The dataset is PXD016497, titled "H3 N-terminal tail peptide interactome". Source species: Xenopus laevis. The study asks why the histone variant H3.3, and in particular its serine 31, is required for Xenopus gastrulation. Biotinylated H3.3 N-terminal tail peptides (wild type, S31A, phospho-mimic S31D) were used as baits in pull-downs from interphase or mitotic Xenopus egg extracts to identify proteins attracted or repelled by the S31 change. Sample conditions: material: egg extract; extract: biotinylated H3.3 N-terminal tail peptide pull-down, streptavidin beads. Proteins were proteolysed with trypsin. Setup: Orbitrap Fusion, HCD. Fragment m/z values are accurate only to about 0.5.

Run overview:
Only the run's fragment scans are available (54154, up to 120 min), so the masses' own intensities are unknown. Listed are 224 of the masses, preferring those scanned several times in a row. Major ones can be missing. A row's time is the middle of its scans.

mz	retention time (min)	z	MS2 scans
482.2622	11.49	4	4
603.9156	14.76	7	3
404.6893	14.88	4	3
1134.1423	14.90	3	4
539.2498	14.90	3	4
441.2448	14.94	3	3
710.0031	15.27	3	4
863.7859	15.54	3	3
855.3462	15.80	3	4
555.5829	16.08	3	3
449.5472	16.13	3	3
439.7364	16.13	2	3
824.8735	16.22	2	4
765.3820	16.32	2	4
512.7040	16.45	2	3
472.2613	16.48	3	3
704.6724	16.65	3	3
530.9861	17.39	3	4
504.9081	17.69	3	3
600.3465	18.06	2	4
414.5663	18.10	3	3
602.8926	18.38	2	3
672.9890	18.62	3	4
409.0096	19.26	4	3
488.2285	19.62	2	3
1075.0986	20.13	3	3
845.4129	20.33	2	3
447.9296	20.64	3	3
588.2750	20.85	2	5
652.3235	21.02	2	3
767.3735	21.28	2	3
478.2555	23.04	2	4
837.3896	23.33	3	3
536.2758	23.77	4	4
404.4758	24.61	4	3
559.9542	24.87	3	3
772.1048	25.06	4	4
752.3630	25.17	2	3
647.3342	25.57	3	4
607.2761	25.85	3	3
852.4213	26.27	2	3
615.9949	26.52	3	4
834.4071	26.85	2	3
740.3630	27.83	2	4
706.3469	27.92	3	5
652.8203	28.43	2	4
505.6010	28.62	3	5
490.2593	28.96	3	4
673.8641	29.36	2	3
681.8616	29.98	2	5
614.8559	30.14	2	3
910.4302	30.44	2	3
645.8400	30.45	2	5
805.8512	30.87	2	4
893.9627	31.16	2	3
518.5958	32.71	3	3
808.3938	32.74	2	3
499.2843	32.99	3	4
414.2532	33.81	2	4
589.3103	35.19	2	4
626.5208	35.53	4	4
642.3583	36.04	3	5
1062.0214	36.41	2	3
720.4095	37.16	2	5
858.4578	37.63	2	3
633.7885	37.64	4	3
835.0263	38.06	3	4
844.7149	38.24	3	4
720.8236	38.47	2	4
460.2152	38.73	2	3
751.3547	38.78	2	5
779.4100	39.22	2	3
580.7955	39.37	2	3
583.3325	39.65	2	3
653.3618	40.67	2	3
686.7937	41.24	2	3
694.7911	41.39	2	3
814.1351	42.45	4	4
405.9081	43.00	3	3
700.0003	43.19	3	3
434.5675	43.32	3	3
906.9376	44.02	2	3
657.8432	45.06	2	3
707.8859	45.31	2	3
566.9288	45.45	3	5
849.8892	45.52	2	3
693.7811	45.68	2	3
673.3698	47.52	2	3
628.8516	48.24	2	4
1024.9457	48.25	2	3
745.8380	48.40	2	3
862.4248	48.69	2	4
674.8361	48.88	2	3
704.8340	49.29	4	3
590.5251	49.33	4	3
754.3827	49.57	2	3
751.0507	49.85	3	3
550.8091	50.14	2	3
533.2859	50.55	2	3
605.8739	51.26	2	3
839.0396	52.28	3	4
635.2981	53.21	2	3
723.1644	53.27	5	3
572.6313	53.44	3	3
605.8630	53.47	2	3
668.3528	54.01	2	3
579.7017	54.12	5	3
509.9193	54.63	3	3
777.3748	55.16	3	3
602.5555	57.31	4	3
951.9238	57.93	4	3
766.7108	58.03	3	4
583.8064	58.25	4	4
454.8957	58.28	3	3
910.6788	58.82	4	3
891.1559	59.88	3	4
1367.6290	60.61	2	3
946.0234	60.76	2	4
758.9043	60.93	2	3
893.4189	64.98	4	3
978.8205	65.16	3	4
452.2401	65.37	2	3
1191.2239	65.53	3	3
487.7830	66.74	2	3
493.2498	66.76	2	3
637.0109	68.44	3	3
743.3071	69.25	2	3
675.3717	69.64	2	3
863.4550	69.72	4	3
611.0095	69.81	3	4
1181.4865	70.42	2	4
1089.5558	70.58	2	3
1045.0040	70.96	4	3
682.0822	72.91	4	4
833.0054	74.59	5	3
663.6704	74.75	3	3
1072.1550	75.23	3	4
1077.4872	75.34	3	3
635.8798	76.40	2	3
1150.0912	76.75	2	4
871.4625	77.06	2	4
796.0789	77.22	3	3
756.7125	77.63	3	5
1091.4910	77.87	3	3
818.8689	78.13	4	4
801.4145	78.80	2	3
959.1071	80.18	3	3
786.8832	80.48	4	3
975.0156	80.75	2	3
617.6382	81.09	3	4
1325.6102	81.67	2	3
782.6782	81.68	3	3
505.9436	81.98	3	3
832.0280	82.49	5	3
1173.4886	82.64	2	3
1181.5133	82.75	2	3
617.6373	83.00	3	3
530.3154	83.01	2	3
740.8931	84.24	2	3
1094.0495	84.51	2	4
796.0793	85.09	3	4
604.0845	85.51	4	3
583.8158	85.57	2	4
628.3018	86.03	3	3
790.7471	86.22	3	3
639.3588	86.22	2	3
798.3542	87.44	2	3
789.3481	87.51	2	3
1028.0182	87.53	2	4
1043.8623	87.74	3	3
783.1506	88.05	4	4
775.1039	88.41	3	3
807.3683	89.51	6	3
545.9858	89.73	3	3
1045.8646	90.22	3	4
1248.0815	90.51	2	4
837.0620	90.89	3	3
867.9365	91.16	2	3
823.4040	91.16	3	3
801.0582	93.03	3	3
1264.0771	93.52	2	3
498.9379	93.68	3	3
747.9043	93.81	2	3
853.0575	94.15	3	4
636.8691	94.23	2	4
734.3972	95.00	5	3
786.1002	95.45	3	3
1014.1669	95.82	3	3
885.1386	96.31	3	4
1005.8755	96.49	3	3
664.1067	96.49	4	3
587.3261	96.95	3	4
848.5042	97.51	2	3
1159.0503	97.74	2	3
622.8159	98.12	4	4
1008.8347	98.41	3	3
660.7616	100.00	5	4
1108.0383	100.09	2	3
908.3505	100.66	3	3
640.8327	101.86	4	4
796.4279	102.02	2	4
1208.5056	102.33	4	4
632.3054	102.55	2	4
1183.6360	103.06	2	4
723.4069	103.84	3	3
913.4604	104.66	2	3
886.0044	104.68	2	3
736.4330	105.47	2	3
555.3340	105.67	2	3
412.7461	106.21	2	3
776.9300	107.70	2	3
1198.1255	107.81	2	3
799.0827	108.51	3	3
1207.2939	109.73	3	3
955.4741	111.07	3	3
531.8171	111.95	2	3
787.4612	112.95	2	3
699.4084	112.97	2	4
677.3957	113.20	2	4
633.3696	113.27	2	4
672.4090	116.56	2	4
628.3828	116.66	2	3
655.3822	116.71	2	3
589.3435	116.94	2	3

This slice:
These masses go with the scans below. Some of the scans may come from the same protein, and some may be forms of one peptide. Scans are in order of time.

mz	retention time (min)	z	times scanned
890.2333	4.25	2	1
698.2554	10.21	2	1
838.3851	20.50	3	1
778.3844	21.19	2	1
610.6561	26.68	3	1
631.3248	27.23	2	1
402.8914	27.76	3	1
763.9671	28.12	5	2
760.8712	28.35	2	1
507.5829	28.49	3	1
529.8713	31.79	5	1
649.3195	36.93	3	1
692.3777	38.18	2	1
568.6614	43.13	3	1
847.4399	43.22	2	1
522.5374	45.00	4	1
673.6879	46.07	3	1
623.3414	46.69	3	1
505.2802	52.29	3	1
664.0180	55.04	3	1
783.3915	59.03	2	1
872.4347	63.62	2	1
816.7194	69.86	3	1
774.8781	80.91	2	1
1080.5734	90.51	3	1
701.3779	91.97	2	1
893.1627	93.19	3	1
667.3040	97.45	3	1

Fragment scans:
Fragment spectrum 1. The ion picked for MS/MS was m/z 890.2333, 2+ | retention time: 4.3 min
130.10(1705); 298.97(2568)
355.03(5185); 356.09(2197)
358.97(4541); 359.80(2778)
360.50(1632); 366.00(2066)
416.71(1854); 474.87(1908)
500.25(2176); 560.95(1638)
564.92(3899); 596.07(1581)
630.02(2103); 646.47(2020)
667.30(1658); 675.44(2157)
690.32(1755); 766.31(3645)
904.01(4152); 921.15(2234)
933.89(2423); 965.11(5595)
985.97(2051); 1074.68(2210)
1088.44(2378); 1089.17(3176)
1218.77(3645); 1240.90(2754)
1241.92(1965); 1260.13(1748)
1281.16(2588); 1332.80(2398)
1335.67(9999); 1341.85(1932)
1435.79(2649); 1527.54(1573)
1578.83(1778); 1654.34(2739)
Match: not identified

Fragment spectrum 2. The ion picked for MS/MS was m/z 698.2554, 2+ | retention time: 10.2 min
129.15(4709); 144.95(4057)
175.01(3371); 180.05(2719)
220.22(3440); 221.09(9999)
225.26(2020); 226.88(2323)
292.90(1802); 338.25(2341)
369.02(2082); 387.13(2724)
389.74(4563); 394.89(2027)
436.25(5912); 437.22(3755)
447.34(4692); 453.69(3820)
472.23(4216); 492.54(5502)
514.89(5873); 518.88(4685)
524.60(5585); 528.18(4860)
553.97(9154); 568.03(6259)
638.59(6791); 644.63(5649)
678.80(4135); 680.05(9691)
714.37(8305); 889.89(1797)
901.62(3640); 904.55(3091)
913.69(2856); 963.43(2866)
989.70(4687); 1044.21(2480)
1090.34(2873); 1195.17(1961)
Match: no confident match

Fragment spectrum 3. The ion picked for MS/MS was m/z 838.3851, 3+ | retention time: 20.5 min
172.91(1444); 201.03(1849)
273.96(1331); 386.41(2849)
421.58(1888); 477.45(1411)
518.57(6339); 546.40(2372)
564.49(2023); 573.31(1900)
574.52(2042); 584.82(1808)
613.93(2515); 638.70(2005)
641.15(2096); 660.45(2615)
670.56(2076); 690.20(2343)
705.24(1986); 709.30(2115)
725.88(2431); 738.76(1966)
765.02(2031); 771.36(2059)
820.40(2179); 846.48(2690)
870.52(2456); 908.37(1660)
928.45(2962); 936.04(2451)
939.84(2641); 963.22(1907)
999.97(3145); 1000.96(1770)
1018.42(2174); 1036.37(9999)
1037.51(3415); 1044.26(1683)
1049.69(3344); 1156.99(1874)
Match: AEGSAVEESSDASQEPPAPQADGKR (probable)
From: Eukaryotic translation initiation factor 4 gamma 3 isoform X1 (LOC108697277, A0A8J1LE54)
Fragment ions: b2 (201.03) | y5^2 (273.96) | y7^2 (386.41) | y10^2 (518.57) | y5 (546.40) | y7 (771.36) | y19^2 (999.97) | y10 (1036.37) | y10 isotope (1037.51) | y20^2 (1049.69) | y23^2 (1156.99)

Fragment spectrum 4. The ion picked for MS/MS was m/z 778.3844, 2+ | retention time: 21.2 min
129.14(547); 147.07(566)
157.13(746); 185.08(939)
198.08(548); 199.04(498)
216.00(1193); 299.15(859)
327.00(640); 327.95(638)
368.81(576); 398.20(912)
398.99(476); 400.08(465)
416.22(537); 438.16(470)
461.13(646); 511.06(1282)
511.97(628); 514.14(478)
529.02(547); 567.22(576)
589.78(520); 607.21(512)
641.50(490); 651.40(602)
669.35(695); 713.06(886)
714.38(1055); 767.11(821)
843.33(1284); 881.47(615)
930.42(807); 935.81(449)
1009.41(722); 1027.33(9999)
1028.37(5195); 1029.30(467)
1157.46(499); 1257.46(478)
Match: IANTEPSGPVEAQDK (confident)
From: E3 ubiquitin-protein ligase RBBP6 (LOC108703200, A0A8J1LY19)
Fragment ions: y1-18 (129.14) | y1 (147.07) | a2 (157.13) | b2 (185.08) | b3 (299.15) | y4 (461.13) | b5-18 (511.06) | y10^2 (514.14) | y14-18^2 (713.06) | y8 (843.33) | y9 (930.42) | y10-18 (1009.41) | y10 (1027.33) | y10 isotope (1028.37) | y12 (1257.46)

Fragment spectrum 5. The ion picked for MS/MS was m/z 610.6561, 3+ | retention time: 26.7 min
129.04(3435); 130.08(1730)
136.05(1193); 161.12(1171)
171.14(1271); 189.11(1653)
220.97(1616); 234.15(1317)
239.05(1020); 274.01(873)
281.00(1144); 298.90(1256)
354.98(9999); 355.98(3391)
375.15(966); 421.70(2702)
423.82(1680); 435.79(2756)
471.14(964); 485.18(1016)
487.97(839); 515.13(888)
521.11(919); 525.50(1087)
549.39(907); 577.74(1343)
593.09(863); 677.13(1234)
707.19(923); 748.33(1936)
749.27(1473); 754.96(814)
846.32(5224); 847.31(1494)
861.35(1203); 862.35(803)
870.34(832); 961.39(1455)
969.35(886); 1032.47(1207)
Match: ALHDRNYVLASENLSK (confident)
From: Tetratricopeptide repeat protein 37 (ttc37, Q6DFB8)
Fragment ions: y1-18 (129.04) | imm. Y (136.05) | y2 (234.15) | b7^2 (435.79) | b8^2 (485.18) | y14^3 (549.39) | b10^2 (577.74) | b5 (593.09) | y6 (677.13) | b6 (707.19) | y7 (748.33) | y13^2 (754.96) | y8 (861.35) | y8 isotope (862.35) | b7 (870.34) | b8 (969.35)

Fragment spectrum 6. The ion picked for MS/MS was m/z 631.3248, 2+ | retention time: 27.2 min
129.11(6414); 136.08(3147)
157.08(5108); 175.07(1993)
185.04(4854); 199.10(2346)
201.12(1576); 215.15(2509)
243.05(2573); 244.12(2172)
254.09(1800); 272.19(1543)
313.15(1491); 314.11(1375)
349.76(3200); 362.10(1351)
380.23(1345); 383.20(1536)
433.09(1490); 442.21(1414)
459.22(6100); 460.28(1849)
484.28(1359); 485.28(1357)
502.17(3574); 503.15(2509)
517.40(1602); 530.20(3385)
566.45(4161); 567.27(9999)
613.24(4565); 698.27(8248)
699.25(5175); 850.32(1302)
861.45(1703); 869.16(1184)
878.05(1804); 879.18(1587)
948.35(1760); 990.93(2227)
Match: ALESYPAAPNTK (confident)
From: mRNA cap guanine-N(7) methyltransferase (rnmt, Q9I8S2)
Fragment ions: y1-18 (129.11) | imm. Y (136.08) | a2 (157.08) | b2 (185.04) | b3 (314.11) | y7^2 (349.76) | y3 (362.10) | b4-18 (383.20) | y4-17 (442.21) | y4 (459.22) | y4 isotope (460.28) | y5 (530.20) | y7 (698.27) | y8 (861.45) | y9 (948.35)

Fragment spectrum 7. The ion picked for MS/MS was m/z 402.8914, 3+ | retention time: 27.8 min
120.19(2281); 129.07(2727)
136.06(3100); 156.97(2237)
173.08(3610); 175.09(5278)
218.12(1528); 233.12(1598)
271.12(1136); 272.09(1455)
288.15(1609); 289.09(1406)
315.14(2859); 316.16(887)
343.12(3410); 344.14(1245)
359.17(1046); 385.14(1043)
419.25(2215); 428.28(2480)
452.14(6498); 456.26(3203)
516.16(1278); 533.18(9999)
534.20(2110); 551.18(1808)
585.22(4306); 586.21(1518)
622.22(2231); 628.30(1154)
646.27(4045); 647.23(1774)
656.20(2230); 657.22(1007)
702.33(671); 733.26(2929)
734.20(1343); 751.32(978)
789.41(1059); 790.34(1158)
Match: RSVIEAVYNR (confident)
From: Protein phosphatase 1A (ppm1a.S, Q8AVG2)
Fragment ions: a1 (129.07) | imm. Y (136.06) | y1-18 (156.97) | y1 (175.09) | y2-17 (272.09) | y2 (289.09) | a3 (315.14) | b3 (343.12) | y3 (452.14) | b4 (456.26) | y4-18 (533.18) | y4 (551.18) | b5 (585.22) | b5 isotope (586.21) | y5 (622.22) | b6 (656.20) | b6 isotope (657.22) | y6-18 (733.26) | y6-18 isotope (734.20) | y6 (751.32)

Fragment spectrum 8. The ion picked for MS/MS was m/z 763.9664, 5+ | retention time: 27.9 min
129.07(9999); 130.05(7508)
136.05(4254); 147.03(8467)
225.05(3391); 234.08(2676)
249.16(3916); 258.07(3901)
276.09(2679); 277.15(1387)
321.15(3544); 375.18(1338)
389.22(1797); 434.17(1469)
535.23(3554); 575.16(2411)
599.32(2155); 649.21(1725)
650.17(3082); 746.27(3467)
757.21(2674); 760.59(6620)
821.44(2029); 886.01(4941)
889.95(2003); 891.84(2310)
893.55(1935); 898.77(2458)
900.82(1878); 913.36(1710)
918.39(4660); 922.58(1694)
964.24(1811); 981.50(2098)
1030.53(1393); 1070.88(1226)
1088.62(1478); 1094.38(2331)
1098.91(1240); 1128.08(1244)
Match: none found

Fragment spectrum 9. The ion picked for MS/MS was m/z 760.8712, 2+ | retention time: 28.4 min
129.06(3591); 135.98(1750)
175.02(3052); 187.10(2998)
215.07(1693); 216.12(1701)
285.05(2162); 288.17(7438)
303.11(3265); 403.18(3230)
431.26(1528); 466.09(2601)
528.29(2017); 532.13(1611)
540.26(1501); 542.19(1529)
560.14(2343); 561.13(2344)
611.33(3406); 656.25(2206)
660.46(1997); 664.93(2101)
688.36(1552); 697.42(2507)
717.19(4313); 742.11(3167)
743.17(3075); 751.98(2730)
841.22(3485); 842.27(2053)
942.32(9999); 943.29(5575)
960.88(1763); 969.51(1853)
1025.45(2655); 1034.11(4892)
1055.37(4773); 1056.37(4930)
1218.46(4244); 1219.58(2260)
Match: SSQYLTETAHDLR (confident)
From: Leucine--tRNA ligase, cytoplasmic (lars1.L, Q6AX83)
Fragment ions: imm. Y (135.98) | y1 or b2 (175.02) | b3-18 (285.05) | y2 (288.17) | b3 (303.11) | y3 (403.18) | b4 (466.09) | y9^2 (528.29) | y4 (540.26) | b5-18 (561.13) | y5 (611.33) | y11-18^2 or b12-18^2 (664.93) | y12^2 (717.19) | precursor-18^2 (751.98) | y7 (841.22) | y7 isotope (842.27) | y8 (942.32) | y8 isotope (943.29) | y9 (1055.37) | y10 (1218.46) | y10 isotope (1219.58)

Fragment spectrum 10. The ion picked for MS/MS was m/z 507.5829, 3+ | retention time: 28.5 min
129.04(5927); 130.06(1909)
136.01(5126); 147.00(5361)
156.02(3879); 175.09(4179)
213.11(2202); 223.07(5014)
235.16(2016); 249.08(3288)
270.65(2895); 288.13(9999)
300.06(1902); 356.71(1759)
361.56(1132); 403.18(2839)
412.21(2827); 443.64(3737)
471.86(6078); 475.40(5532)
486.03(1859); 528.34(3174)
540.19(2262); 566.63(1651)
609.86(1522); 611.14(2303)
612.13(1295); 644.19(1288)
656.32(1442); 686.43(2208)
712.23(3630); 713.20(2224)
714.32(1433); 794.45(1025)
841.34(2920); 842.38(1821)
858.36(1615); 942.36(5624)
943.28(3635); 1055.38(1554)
Same neutral mass as scan 9, at another charge and at about the same time. The peaks in common include scan 9's y2, y3, y4, y5, y7, y8, y9 and y9^2.
Match: SSQYLTETAHDLR (confident)
From: Leucine--tRNA ligase, cytoplasmic (lars1.L, Q6AX83)
Fragment ions: imm. Y (136.01) | a2 (147.00) | y1 (175.09) | y4^2 (270.65) | y2 (288.13) | y6^2 (356.71) | y3 (403.18) | y7-18^2 (412.21) | y8^2 (471.86) | y9^2 (528.34) | y4 (540.19) | y10^2 (609.86) | y5 (611.14) | y6 (712.23) | y7 (841.34) | y7 isotope (842.38) | y8 (942.36) | y8 isotope (943.28) | y9 (1055.38)

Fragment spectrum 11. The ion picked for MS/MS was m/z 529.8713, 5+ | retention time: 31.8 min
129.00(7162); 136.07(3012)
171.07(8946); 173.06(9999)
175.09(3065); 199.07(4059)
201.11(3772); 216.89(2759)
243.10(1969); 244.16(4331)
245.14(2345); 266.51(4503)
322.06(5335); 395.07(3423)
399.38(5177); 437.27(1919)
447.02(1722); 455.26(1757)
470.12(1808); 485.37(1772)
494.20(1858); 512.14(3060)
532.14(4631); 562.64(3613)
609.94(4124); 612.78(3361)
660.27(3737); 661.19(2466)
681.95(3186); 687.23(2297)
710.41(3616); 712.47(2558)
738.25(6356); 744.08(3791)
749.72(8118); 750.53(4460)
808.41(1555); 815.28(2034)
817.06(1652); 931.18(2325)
Match: VVSILQEREDKESSNSALQHYGR (probable)
From: Tetratricopeptide repeat protein 37 (ttc37, Q6DFB8)
Fragment ions: imm. Y (136.07) | a2 (171.07) | y1 (175.09) | b2 (199.07) | y3 (395.07) | b4 (399.38) | b5-18 (494.20) | b5 (512.14) | y4 (532.14) | y5 (660.27) | y19^3 (749.72) | y8 (931.18)

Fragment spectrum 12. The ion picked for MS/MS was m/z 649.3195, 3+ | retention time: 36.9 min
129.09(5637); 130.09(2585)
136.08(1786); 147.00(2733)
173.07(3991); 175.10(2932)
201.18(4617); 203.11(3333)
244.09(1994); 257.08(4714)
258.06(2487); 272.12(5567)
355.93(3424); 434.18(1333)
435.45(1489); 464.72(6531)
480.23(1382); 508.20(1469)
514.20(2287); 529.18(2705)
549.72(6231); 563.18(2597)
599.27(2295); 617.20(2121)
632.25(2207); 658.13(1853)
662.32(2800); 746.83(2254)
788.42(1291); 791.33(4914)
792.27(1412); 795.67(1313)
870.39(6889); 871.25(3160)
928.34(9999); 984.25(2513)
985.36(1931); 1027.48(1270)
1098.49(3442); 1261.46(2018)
Match: AGQVVMVNYNPDEPKER (confident)
From: a variant or close relative of E3 ubiquitin-protein ligase UHRF1 (uhrf1, B6CHA3)
Fragment ions: b2 (129.09) | imm. Y (136.08) | y1 (175.10) | b3 (257.08) | b4 (355.93) | y4 (529.18) | y5 (658.13) | y12^2 (746.83) | y13^2 (795.67) | y7 (870.39) | y7 isotope (871.25) | y8 (984.25) | y8 isotope (985.36) | y10 (1261.46)

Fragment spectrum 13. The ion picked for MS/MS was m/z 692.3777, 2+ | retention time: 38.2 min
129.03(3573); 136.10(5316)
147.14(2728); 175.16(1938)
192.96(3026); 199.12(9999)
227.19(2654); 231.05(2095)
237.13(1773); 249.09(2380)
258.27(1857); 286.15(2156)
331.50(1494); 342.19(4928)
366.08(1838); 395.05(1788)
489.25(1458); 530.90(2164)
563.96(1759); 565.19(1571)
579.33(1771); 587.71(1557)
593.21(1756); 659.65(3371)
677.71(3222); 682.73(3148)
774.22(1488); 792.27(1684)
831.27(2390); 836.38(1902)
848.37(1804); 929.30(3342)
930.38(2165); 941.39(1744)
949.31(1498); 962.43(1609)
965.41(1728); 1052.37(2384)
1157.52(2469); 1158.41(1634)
Match: IIDLHKQLTESS (confident)
From: Tetratricopeptide repeat protein 37 (ttc37, Q6DFB8)
Fragment ions: y2 (192.96) | a2 (199.12) | b2 (227.19) | b3 (342.19) | y10^2 (579.33) | y7 (792.27) | b7-17 (831.27) | b7 (848.37) | y8 (929.30) | y8 isotope (930.38) | y10 (1157.52) | y10 isotope (1158.41)

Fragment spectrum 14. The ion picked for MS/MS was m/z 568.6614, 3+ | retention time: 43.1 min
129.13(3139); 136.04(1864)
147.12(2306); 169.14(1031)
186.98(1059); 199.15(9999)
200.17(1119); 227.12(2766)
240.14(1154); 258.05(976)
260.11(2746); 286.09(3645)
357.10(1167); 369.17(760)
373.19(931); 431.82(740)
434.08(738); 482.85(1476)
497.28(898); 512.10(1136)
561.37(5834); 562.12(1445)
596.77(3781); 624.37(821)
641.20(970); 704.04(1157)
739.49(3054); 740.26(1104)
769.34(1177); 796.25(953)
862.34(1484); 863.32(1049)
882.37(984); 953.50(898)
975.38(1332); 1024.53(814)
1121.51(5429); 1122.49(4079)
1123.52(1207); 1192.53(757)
Match: LIADVAPAAIKEHDIK (confident)
From: Flap endonuclease 1-A (fen1-a, P70040) (or a close relative)
Fragment ions: y1-18 (129.13) | y1 (147.12) | a2 (199.15) | b2 (227.12) | y2 (260.11) | y3-18 (357.10) | y4 or b5 (512.10) | y10^2 (561.37) | y11^2 or b12^2 (596.77) | y5 (641.20) | y13^2 (704.04) | y14^2 (739.49) | y6 (769.34) | y15^2 (796.25) | y7 (882.37) | y8 (953.50) | y9 (1024.53) | y10 (1121.51) | y10 isotope (1122.49)

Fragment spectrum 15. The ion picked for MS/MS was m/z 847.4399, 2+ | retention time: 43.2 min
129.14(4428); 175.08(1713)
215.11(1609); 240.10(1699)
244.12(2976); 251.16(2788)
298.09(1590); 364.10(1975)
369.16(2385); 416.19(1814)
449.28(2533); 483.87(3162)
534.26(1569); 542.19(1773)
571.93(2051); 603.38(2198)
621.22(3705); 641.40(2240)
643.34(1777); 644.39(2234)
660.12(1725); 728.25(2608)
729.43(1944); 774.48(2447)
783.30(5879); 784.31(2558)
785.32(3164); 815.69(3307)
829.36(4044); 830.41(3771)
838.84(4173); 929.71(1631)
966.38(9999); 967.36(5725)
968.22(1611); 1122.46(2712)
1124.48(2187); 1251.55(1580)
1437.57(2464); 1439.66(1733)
Match: KQGEEGVPDLVHVMR (confident)
From: Protein phosphatase 1A (ppm1a.S, Q8AVG2)
Fragment ions: y1 (175.08) | b2-17 (240.10) | y8^2 (483.87) | y4 (542.19) | y5 (641.40) | b7 (728.25) | y14-18^2 (774.48) | y14^2 (783.30) | y8 (966.38) | y8 isotope (967.36) | y10 (1122.46) | a11 (1124.48) | y11 (1251.55) | y13 (1437.57)

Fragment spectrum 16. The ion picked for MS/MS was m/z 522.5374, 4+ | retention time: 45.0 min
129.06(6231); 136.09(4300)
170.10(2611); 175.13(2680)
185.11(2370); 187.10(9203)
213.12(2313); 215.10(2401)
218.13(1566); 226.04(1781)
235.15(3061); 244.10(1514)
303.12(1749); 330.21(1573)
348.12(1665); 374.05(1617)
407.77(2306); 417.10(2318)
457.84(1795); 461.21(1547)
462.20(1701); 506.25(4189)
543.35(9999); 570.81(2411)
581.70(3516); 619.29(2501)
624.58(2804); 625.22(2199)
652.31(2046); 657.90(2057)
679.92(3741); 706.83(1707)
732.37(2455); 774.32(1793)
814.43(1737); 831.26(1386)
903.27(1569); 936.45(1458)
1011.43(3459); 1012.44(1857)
Match: TLASENIPHLPPGGELASKR (probable)
From: Protein phosphatase 1A (ppm1a.S, Q8AVG2)
Fragment ions: y1 (175.13) | a2 (187.10) | b2 (215.10) | y2 (303.12) | y9^2 (457.84) | y4 (461.21) | y10^2 (506.25) | y18^3 (625.22) | y13^2 (679.92) | y10 (1011.43) | y10 isotope (1012.44)

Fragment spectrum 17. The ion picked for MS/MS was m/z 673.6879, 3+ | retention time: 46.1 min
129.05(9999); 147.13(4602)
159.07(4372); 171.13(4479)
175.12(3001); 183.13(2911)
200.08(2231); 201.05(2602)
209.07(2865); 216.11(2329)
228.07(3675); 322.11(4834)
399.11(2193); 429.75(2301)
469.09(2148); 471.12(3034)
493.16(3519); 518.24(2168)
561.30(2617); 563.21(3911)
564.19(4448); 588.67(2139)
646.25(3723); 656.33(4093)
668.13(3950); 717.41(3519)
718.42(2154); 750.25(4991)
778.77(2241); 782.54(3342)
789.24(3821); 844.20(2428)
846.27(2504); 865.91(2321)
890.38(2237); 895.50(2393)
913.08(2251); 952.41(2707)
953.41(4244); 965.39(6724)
Match: INTNKPLSSVGSAWATASSK (confident)
From: RING-type E3 ubiquitin transferase (XELAEV_18047749mg, A0A974BVT5)
Fragment ions: y1-18 (129.05) | y1 (147.13) | imm. W (159.07) | a2 (200.08) | y2-18 (216.11) | b2 (228.07) | y5 (493.16) | y6 (564.19) | y7 (750.25) | y16^2 (789.24) | y17^2 (846.27) | y9-18 (890.38) | y19^2 (953.41) | y10 (965.39)

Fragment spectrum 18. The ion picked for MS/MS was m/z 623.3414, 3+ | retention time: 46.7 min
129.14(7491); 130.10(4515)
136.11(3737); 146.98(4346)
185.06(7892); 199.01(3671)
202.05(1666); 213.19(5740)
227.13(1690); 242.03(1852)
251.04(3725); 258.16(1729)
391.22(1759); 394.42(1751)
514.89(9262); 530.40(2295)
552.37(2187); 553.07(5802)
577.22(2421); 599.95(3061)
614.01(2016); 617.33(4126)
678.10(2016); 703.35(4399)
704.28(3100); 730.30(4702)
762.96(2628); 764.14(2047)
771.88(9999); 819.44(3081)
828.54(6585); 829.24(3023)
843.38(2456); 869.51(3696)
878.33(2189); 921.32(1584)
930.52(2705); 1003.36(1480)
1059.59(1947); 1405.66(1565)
Match: IVLHNTMESLLQRGEK (confident)
From: Synaptobrevin homolog YKT6-B (ykt6-b, Q32N70)
Fragment ions: y1 (146.98) | a2 (185.06) | b2 (213.19) | y13^3 (514.89) | y9^2 (530.40) | b5 (577.22) | y12^2 (703.35) | y6 (730.30) | y13-18^2 (762.96) | y13^2 (771.88) | y14^2 (828.54) | y7 (843.38) | y15^2 (878.33) | b8-17 (921.32) | y8 (930.52) | y9 (1059.59) | y12 (1405.66)

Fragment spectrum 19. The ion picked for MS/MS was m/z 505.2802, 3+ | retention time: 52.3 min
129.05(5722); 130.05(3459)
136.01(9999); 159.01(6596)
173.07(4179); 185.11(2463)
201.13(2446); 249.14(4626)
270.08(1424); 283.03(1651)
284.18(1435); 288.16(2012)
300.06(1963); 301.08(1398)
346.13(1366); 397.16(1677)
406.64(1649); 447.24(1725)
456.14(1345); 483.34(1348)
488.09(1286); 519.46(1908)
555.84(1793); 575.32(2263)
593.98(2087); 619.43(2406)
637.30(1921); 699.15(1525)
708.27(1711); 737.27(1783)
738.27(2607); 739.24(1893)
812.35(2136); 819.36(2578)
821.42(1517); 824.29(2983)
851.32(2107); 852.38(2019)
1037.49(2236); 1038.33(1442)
Match: LYSLSVLYKGENK (confident)
From: Synaptobrevin homolog YKT6-B (ykt6-b, Q32N70) (or a close relative)
Fragment ions: y1-18 (129.05) | imm. Y (136.01) | a2 (249.14) | y5^2 (288.16) | b3-18 (346.13) | y4 (447.24) | y9^2 (519.46) | y5 (575.32) | y11^2 (619.43) | y6 (738.27) | y7 (851.32) | y9 (1037.49) | y9 isotope (1038.33)

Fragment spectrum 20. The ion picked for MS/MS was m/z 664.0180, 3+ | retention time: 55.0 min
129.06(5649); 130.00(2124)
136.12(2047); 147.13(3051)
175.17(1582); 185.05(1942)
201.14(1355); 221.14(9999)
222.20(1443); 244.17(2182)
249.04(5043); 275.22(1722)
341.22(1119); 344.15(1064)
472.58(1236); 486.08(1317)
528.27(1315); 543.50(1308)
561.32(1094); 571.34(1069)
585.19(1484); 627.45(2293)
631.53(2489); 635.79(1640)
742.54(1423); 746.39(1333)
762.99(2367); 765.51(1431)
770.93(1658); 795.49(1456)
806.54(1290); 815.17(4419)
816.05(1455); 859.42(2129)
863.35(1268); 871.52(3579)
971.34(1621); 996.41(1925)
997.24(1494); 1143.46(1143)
Match: TFISQQAAFHIDLNEKK (confident)
From: Leucine--tRNA ligase, cytoplasmic (lars1.L, Q6AX83)
Fragment ions: y1-18 (129.06) | y1 (147.13) | a2 (221.14) | b2 (249.04) | y2 (275.22) | b3-18 (344.15) | y5 (631.53) | y6 (746.39) | y14^2 (815.17) | y7 (859.42) | y15^2 (871.52) | y8 (996.41) | y8 isotope (997.24) | y9 (1143.46)

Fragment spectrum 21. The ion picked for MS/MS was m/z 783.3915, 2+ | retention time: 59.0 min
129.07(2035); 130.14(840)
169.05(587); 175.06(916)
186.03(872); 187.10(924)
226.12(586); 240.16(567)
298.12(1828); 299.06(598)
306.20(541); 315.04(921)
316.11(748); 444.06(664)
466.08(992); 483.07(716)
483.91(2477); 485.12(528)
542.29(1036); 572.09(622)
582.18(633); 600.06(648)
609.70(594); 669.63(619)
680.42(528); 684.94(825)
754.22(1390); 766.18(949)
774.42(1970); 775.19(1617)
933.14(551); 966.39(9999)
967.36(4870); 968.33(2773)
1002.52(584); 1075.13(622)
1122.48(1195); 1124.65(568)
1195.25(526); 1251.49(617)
Against scan 15, the neutral mass is about 128.10 Da lighter. The peaks in common include that scan's y1, y4, y8, y8^2, y10 and y11. Moved by the same mass: that scan's b7 to 600.06 (b6 here).
Match: QGEEGVPDLVHVMR (confident)
From: Protein phosphatase 1A (ppm1a.S, Q8AVG2)
Fragment ions: b2-17 (169.05) | y1 (175.06) | b2 (186.03) | b3-17 (298.12) | y2 (306.20) | b3 (315.04) | b4 (444.06) | b5-18 (483.07) | y8^2 (483.91) | y4 (542.29) | a6 (572.09) | b6-18 (582.18) | b6 (600.06) | y6 (754.22) | precursor-18^2 (774.42) | y8 (966.39) | y8 isotope (967.36) | y10 (1122.48) | y11 (1251.49)

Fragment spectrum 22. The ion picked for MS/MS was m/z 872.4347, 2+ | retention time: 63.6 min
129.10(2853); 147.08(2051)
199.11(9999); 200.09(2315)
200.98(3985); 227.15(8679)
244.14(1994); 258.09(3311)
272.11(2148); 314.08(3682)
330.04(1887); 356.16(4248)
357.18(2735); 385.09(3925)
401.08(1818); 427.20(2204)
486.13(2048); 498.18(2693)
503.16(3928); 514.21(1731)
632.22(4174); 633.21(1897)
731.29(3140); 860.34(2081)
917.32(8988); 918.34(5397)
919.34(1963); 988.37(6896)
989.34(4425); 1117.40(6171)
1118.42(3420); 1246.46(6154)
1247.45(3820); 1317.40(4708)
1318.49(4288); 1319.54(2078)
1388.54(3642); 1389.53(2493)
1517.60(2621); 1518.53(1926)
Match: LLEAAEEAGEVENIEK (confident)
From: Flap endonuclease 1-A (fen1-a, P70040) (or a close relative)
Fragment ions: y1-18 (129.10) | y1 (147.08) | a2 (199.11) | b2 (227.15) | b3 (356.16) | b4 (427.20) | y4-17 (486.13) | b5 (498.18) | y4 (503.16) | y5 (632.22) | y5 isotope (633.21) | y6 (731.29) | y7 (860.34) | y8 (917.32) | y8 isotope (918.34) | y9 (988.37) | y9 isotope (989.34) | y10 (1117.40) | y10 isotope (1118.42) | y11 (1246.46) | y11 isotope (1247.45) | y12 (1317.40) | y12 isotope (1318.49) | y13 (1388.54) | y13 isotope (1389.53) | y14 (1517.60) | y14 isotope (1518.53)

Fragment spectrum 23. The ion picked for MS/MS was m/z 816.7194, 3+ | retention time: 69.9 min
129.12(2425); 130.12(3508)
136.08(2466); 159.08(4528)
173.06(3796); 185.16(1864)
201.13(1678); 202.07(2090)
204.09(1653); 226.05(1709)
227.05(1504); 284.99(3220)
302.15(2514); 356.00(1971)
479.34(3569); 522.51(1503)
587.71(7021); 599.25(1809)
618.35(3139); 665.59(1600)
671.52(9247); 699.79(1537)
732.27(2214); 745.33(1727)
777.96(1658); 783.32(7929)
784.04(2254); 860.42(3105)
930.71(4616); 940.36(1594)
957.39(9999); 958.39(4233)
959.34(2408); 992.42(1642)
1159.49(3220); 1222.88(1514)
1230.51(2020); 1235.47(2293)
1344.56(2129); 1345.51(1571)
Match: WDAENLFEVNASDPQAQNSKGK (probable)
From: Leucine--tRNA ligase, cytoplasmic (lars1.L, Q6AX83)
Fragment ions: imm. W (159.08) | y2 (204.09) | b2 (302.15) | y9^2 (479.34) | y7 (732.27) | y15-18^2 (777.96) | y8 (860.42) | y9-17 (940.36) | y9 (957.39) | y11 (1159.49) | y12 (1230.51) | y13 (1344.56) | y13 isotope (1345.51)

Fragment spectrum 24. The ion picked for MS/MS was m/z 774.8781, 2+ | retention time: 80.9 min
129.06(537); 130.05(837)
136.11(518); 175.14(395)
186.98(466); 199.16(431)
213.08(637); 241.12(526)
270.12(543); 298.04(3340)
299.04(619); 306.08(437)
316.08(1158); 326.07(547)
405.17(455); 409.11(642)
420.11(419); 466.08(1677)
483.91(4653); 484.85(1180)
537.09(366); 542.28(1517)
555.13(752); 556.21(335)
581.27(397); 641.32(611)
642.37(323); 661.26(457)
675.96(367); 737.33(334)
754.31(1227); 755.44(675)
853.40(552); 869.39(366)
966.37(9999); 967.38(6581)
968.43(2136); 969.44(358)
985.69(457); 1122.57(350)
Against scan 21, this peptide measures about 17.03 Da lighter. The peaks in common include that scan's y1, y2, y4, y6, y8 and y10. Shifted by that mass: that scan's b3 to 298.04.
Match: [-17.0265]-QGEEGVPDLVHVMR (confident)
From: Protein phosphatase 1A (ppm1a.S, Q8AVG2)
Fragment ions: y1 (175.14) | a3 (270.12) | b3 (298.04) | y2 (306.08) | y3 (405.17) | b4-18 (409.11) | b5-18 (466.08) | y8^2 or b5 (483.91) | y4 (542.28) | a6 (555.13) | y5 (641.32) | y5 isotope (642.37) | y6-17 (737.33) | y6 (754.31) | y6 isotope (755.44) | y7 (869.39) | y8 (966.37) | y8 isotope (967.38) | y10 (1122.57)

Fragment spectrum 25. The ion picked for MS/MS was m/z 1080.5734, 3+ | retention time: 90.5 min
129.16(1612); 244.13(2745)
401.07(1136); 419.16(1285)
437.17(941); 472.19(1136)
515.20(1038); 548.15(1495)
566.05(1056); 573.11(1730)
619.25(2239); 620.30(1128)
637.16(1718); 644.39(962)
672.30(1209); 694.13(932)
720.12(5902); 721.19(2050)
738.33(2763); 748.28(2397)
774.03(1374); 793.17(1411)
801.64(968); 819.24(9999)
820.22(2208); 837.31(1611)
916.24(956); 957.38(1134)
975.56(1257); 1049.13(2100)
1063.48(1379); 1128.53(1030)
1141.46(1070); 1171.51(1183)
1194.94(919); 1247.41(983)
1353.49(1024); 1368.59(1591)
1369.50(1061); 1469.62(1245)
Match: unidentified

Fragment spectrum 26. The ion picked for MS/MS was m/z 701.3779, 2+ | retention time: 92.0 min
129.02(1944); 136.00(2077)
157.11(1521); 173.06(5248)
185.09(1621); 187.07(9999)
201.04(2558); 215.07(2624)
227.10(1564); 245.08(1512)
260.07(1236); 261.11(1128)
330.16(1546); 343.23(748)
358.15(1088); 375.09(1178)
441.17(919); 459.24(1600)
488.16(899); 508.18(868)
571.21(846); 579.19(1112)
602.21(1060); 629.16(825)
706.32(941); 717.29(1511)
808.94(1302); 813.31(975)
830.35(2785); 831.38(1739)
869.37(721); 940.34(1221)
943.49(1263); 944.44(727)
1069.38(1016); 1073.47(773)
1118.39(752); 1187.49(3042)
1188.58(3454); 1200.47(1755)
Match: TIDEIIDNIDLK (confident)
From: Flap endonuclease 1-A (fen1-a, P70040)
Fragment ions: y1-18 (129.02) | a2 (187.07) | b2 (215.07) | y2 (260.07) | b3 (330.16) | y3-17 (358.15) | y3 (375.09) | b4-18 (441.17) | b4 (459.24) | y4 (488.16) | y5 (602.21) | y6 (717.29) | y7-17 (813.31) | y7 (830.35) | y7 isotope (831.38) | y8 (943.49) | y8 isotope (944.44) | y10 (1187.49)

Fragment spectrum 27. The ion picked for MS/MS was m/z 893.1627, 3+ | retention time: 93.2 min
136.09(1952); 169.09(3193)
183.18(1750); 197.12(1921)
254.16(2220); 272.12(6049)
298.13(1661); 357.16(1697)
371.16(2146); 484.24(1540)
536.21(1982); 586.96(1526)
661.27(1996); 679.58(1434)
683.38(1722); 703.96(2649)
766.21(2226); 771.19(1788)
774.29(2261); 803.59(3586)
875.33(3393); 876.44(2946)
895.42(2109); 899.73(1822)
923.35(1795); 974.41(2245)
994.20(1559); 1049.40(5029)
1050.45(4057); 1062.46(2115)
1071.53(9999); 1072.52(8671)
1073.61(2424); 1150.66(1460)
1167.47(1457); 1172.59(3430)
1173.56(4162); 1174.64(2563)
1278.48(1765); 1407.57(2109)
Match: LSALVIAEHDTQQVTPVTLSAITAAK (probable)
From: Electron transfer flavoprotein subunit alpha (etfa.L, Q3KQG0)
Fragment ions: b3 (272.12) | a4 (357.16) | b5 (484.24) | y11^2 (536.21) | y12^2 (586.96) | y7 (661.27) | b13^2 (703.96) | y8 (774.29) | b15^2 (803.59) | y9 (875.33) | y10 (974.41) | b10 (1049.40) | b10 isotope (1050.45) | y11 (1071.53) | y12 (1172.59) | b12 (1278.48)

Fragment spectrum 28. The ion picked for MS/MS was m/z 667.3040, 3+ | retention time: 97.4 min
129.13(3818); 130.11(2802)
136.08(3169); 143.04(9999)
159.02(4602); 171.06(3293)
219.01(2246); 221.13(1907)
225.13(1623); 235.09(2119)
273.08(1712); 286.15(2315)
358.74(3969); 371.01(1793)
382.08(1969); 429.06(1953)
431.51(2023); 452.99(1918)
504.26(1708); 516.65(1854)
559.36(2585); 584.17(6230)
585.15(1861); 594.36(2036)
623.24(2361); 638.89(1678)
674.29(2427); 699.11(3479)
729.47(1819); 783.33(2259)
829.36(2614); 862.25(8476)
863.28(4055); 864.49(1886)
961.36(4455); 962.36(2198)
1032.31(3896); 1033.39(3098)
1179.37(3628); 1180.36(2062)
Match: GLDDWSFFAVYDGHAGSR (confident)
From: a variant or close relative of Protein phosphatase 1A (ppm1a.S, Q8AVG2)
Fragment ions: imm. Y (136.08) | a2 (143.04) | imm. W (159.02) | b2 (171.06) | b3 (286.15) | y8^2 (431.51) | y10^2 (516.65) | y6 (584.17) | y6 isotope (585.15) | b6 (674.29) | y7 (699.11) | y8 (862.25) | y8 isotope (863.28) | y9 (961.36) | y9 isotope (962.36) | y10 (1032.31) | y10 isotope (1033.39) | y11 (1179.37) | y11 isotope (1180.36)

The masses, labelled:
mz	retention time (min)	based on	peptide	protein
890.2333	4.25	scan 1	no label	-
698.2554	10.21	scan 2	no label	-
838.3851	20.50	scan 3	AEGSAVEESSDASQEPPAPQADGKR	Eukaryotic translation initiation factor 4 gamma 3 isoform X1 (A0A8J1LE54)
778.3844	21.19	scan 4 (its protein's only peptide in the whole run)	IANTEPSGPVEAQDK	E3 ubiquitin-protein ligase RBBP6 (A0A8J1LY19) (rests on one peptide)
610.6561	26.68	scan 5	ALHDRNYVLASENLSK	ttc37
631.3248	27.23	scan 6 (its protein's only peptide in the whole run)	ALESYPAAPNTK	rnmt (rests on one peptide)
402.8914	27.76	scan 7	RSVIEAVYNR	ppm1a.S
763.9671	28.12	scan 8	no label	-
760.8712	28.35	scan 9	SSQYLTETAHDLR	lars1.L
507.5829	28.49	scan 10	SSQYLTETAHDLR	lars1.L
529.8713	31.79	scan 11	VVSILQEREDKESSNSALQHYGR	ttc37
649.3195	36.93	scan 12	AGQVVMVNYNPDEPKER	a variant or close relative of uhrf1
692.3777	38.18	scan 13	IIDLHKQLTESS	ttc37
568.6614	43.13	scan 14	LIADVAPAAIKEHDIK	fen1-a (or a close relative)
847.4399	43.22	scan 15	KQGEEGVPDLVHVMR	ppm1a.S
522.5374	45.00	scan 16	TLASENIPHLPPGGELASKR	ppm1a.S
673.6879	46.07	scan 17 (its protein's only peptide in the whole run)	INTNKPLSSVGSAWATASSK	RING-type E3 ubiquitin transferase (A0A974BVT5) (rests on one peptide)
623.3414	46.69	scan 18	IVLHNTMESLLQRGEK	ykt6-b
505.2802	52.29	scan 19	LYSLSVLYKGENK	ykt6-b (or a close relative)
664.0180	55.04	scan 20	TFISQQAAFHIDLNEKK	lars1.L
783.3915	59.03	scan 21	QGEEGVPDLVHVMR	ppm1a.S
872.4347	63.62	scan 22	LLEAAEEAGEVENIEK	fen1-a (or a close relative)
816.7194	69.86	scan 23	WDAENLFEVNASDPQAQNSKGK	lars1.L
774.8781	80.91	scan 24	[-17.0265]-QGEEGVPDLVHVMR	ppm1a.S
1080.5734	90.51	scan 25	no label	-
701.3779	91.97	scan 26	TIDEIIDNIDLK	fen1-a
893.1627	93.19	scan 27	LSALVIAEHDTQQVTPVTLSAITAAK	etfa.L
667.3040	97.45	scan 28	GLDDWSFFAVYDGHAGSR	a variant or close relative of ppm1a.S

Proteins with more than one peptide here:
- Scans 5, 11 and 13: 3 peptides of Tetratricopeptide repeat protein 37 (ttc37, Q6DFB8). These scans cover residues 282-297, 1006-1028 and 1553-1564 of its 1564 residues.
- Scans 7, 15, 16, 21, 24 and 28: 5 peptides of Protein phosphatase 1A (ppm1a.S, Q8AVG2) or of its close relatives.
- Scans 9, 10, 20 and 23: 3 peptides of Leucine--tRNA ligase, cytoplasmic (lars1.L, Q6AX83). These scans cover residues 24-45, 900-912 and 1141-1157 of its 1178 residues.
- Scans 14, 22 and 26: 3 peptides of Flap endonuclease 1-A (fen1-a, P70040). These scans cover residues 9-24, 110-125 and 255-266 of its 382 residues. 2 of the peptides could also come from a close relative.
- Scans 18 and 19: 2 peptides of Synaptobrevin homolog YKT6-B (ykt6-b, Q32N70). These scans cover residues 3-15 and 151-166 of its 198 residues. 1 of the peptides could also come from a close relative.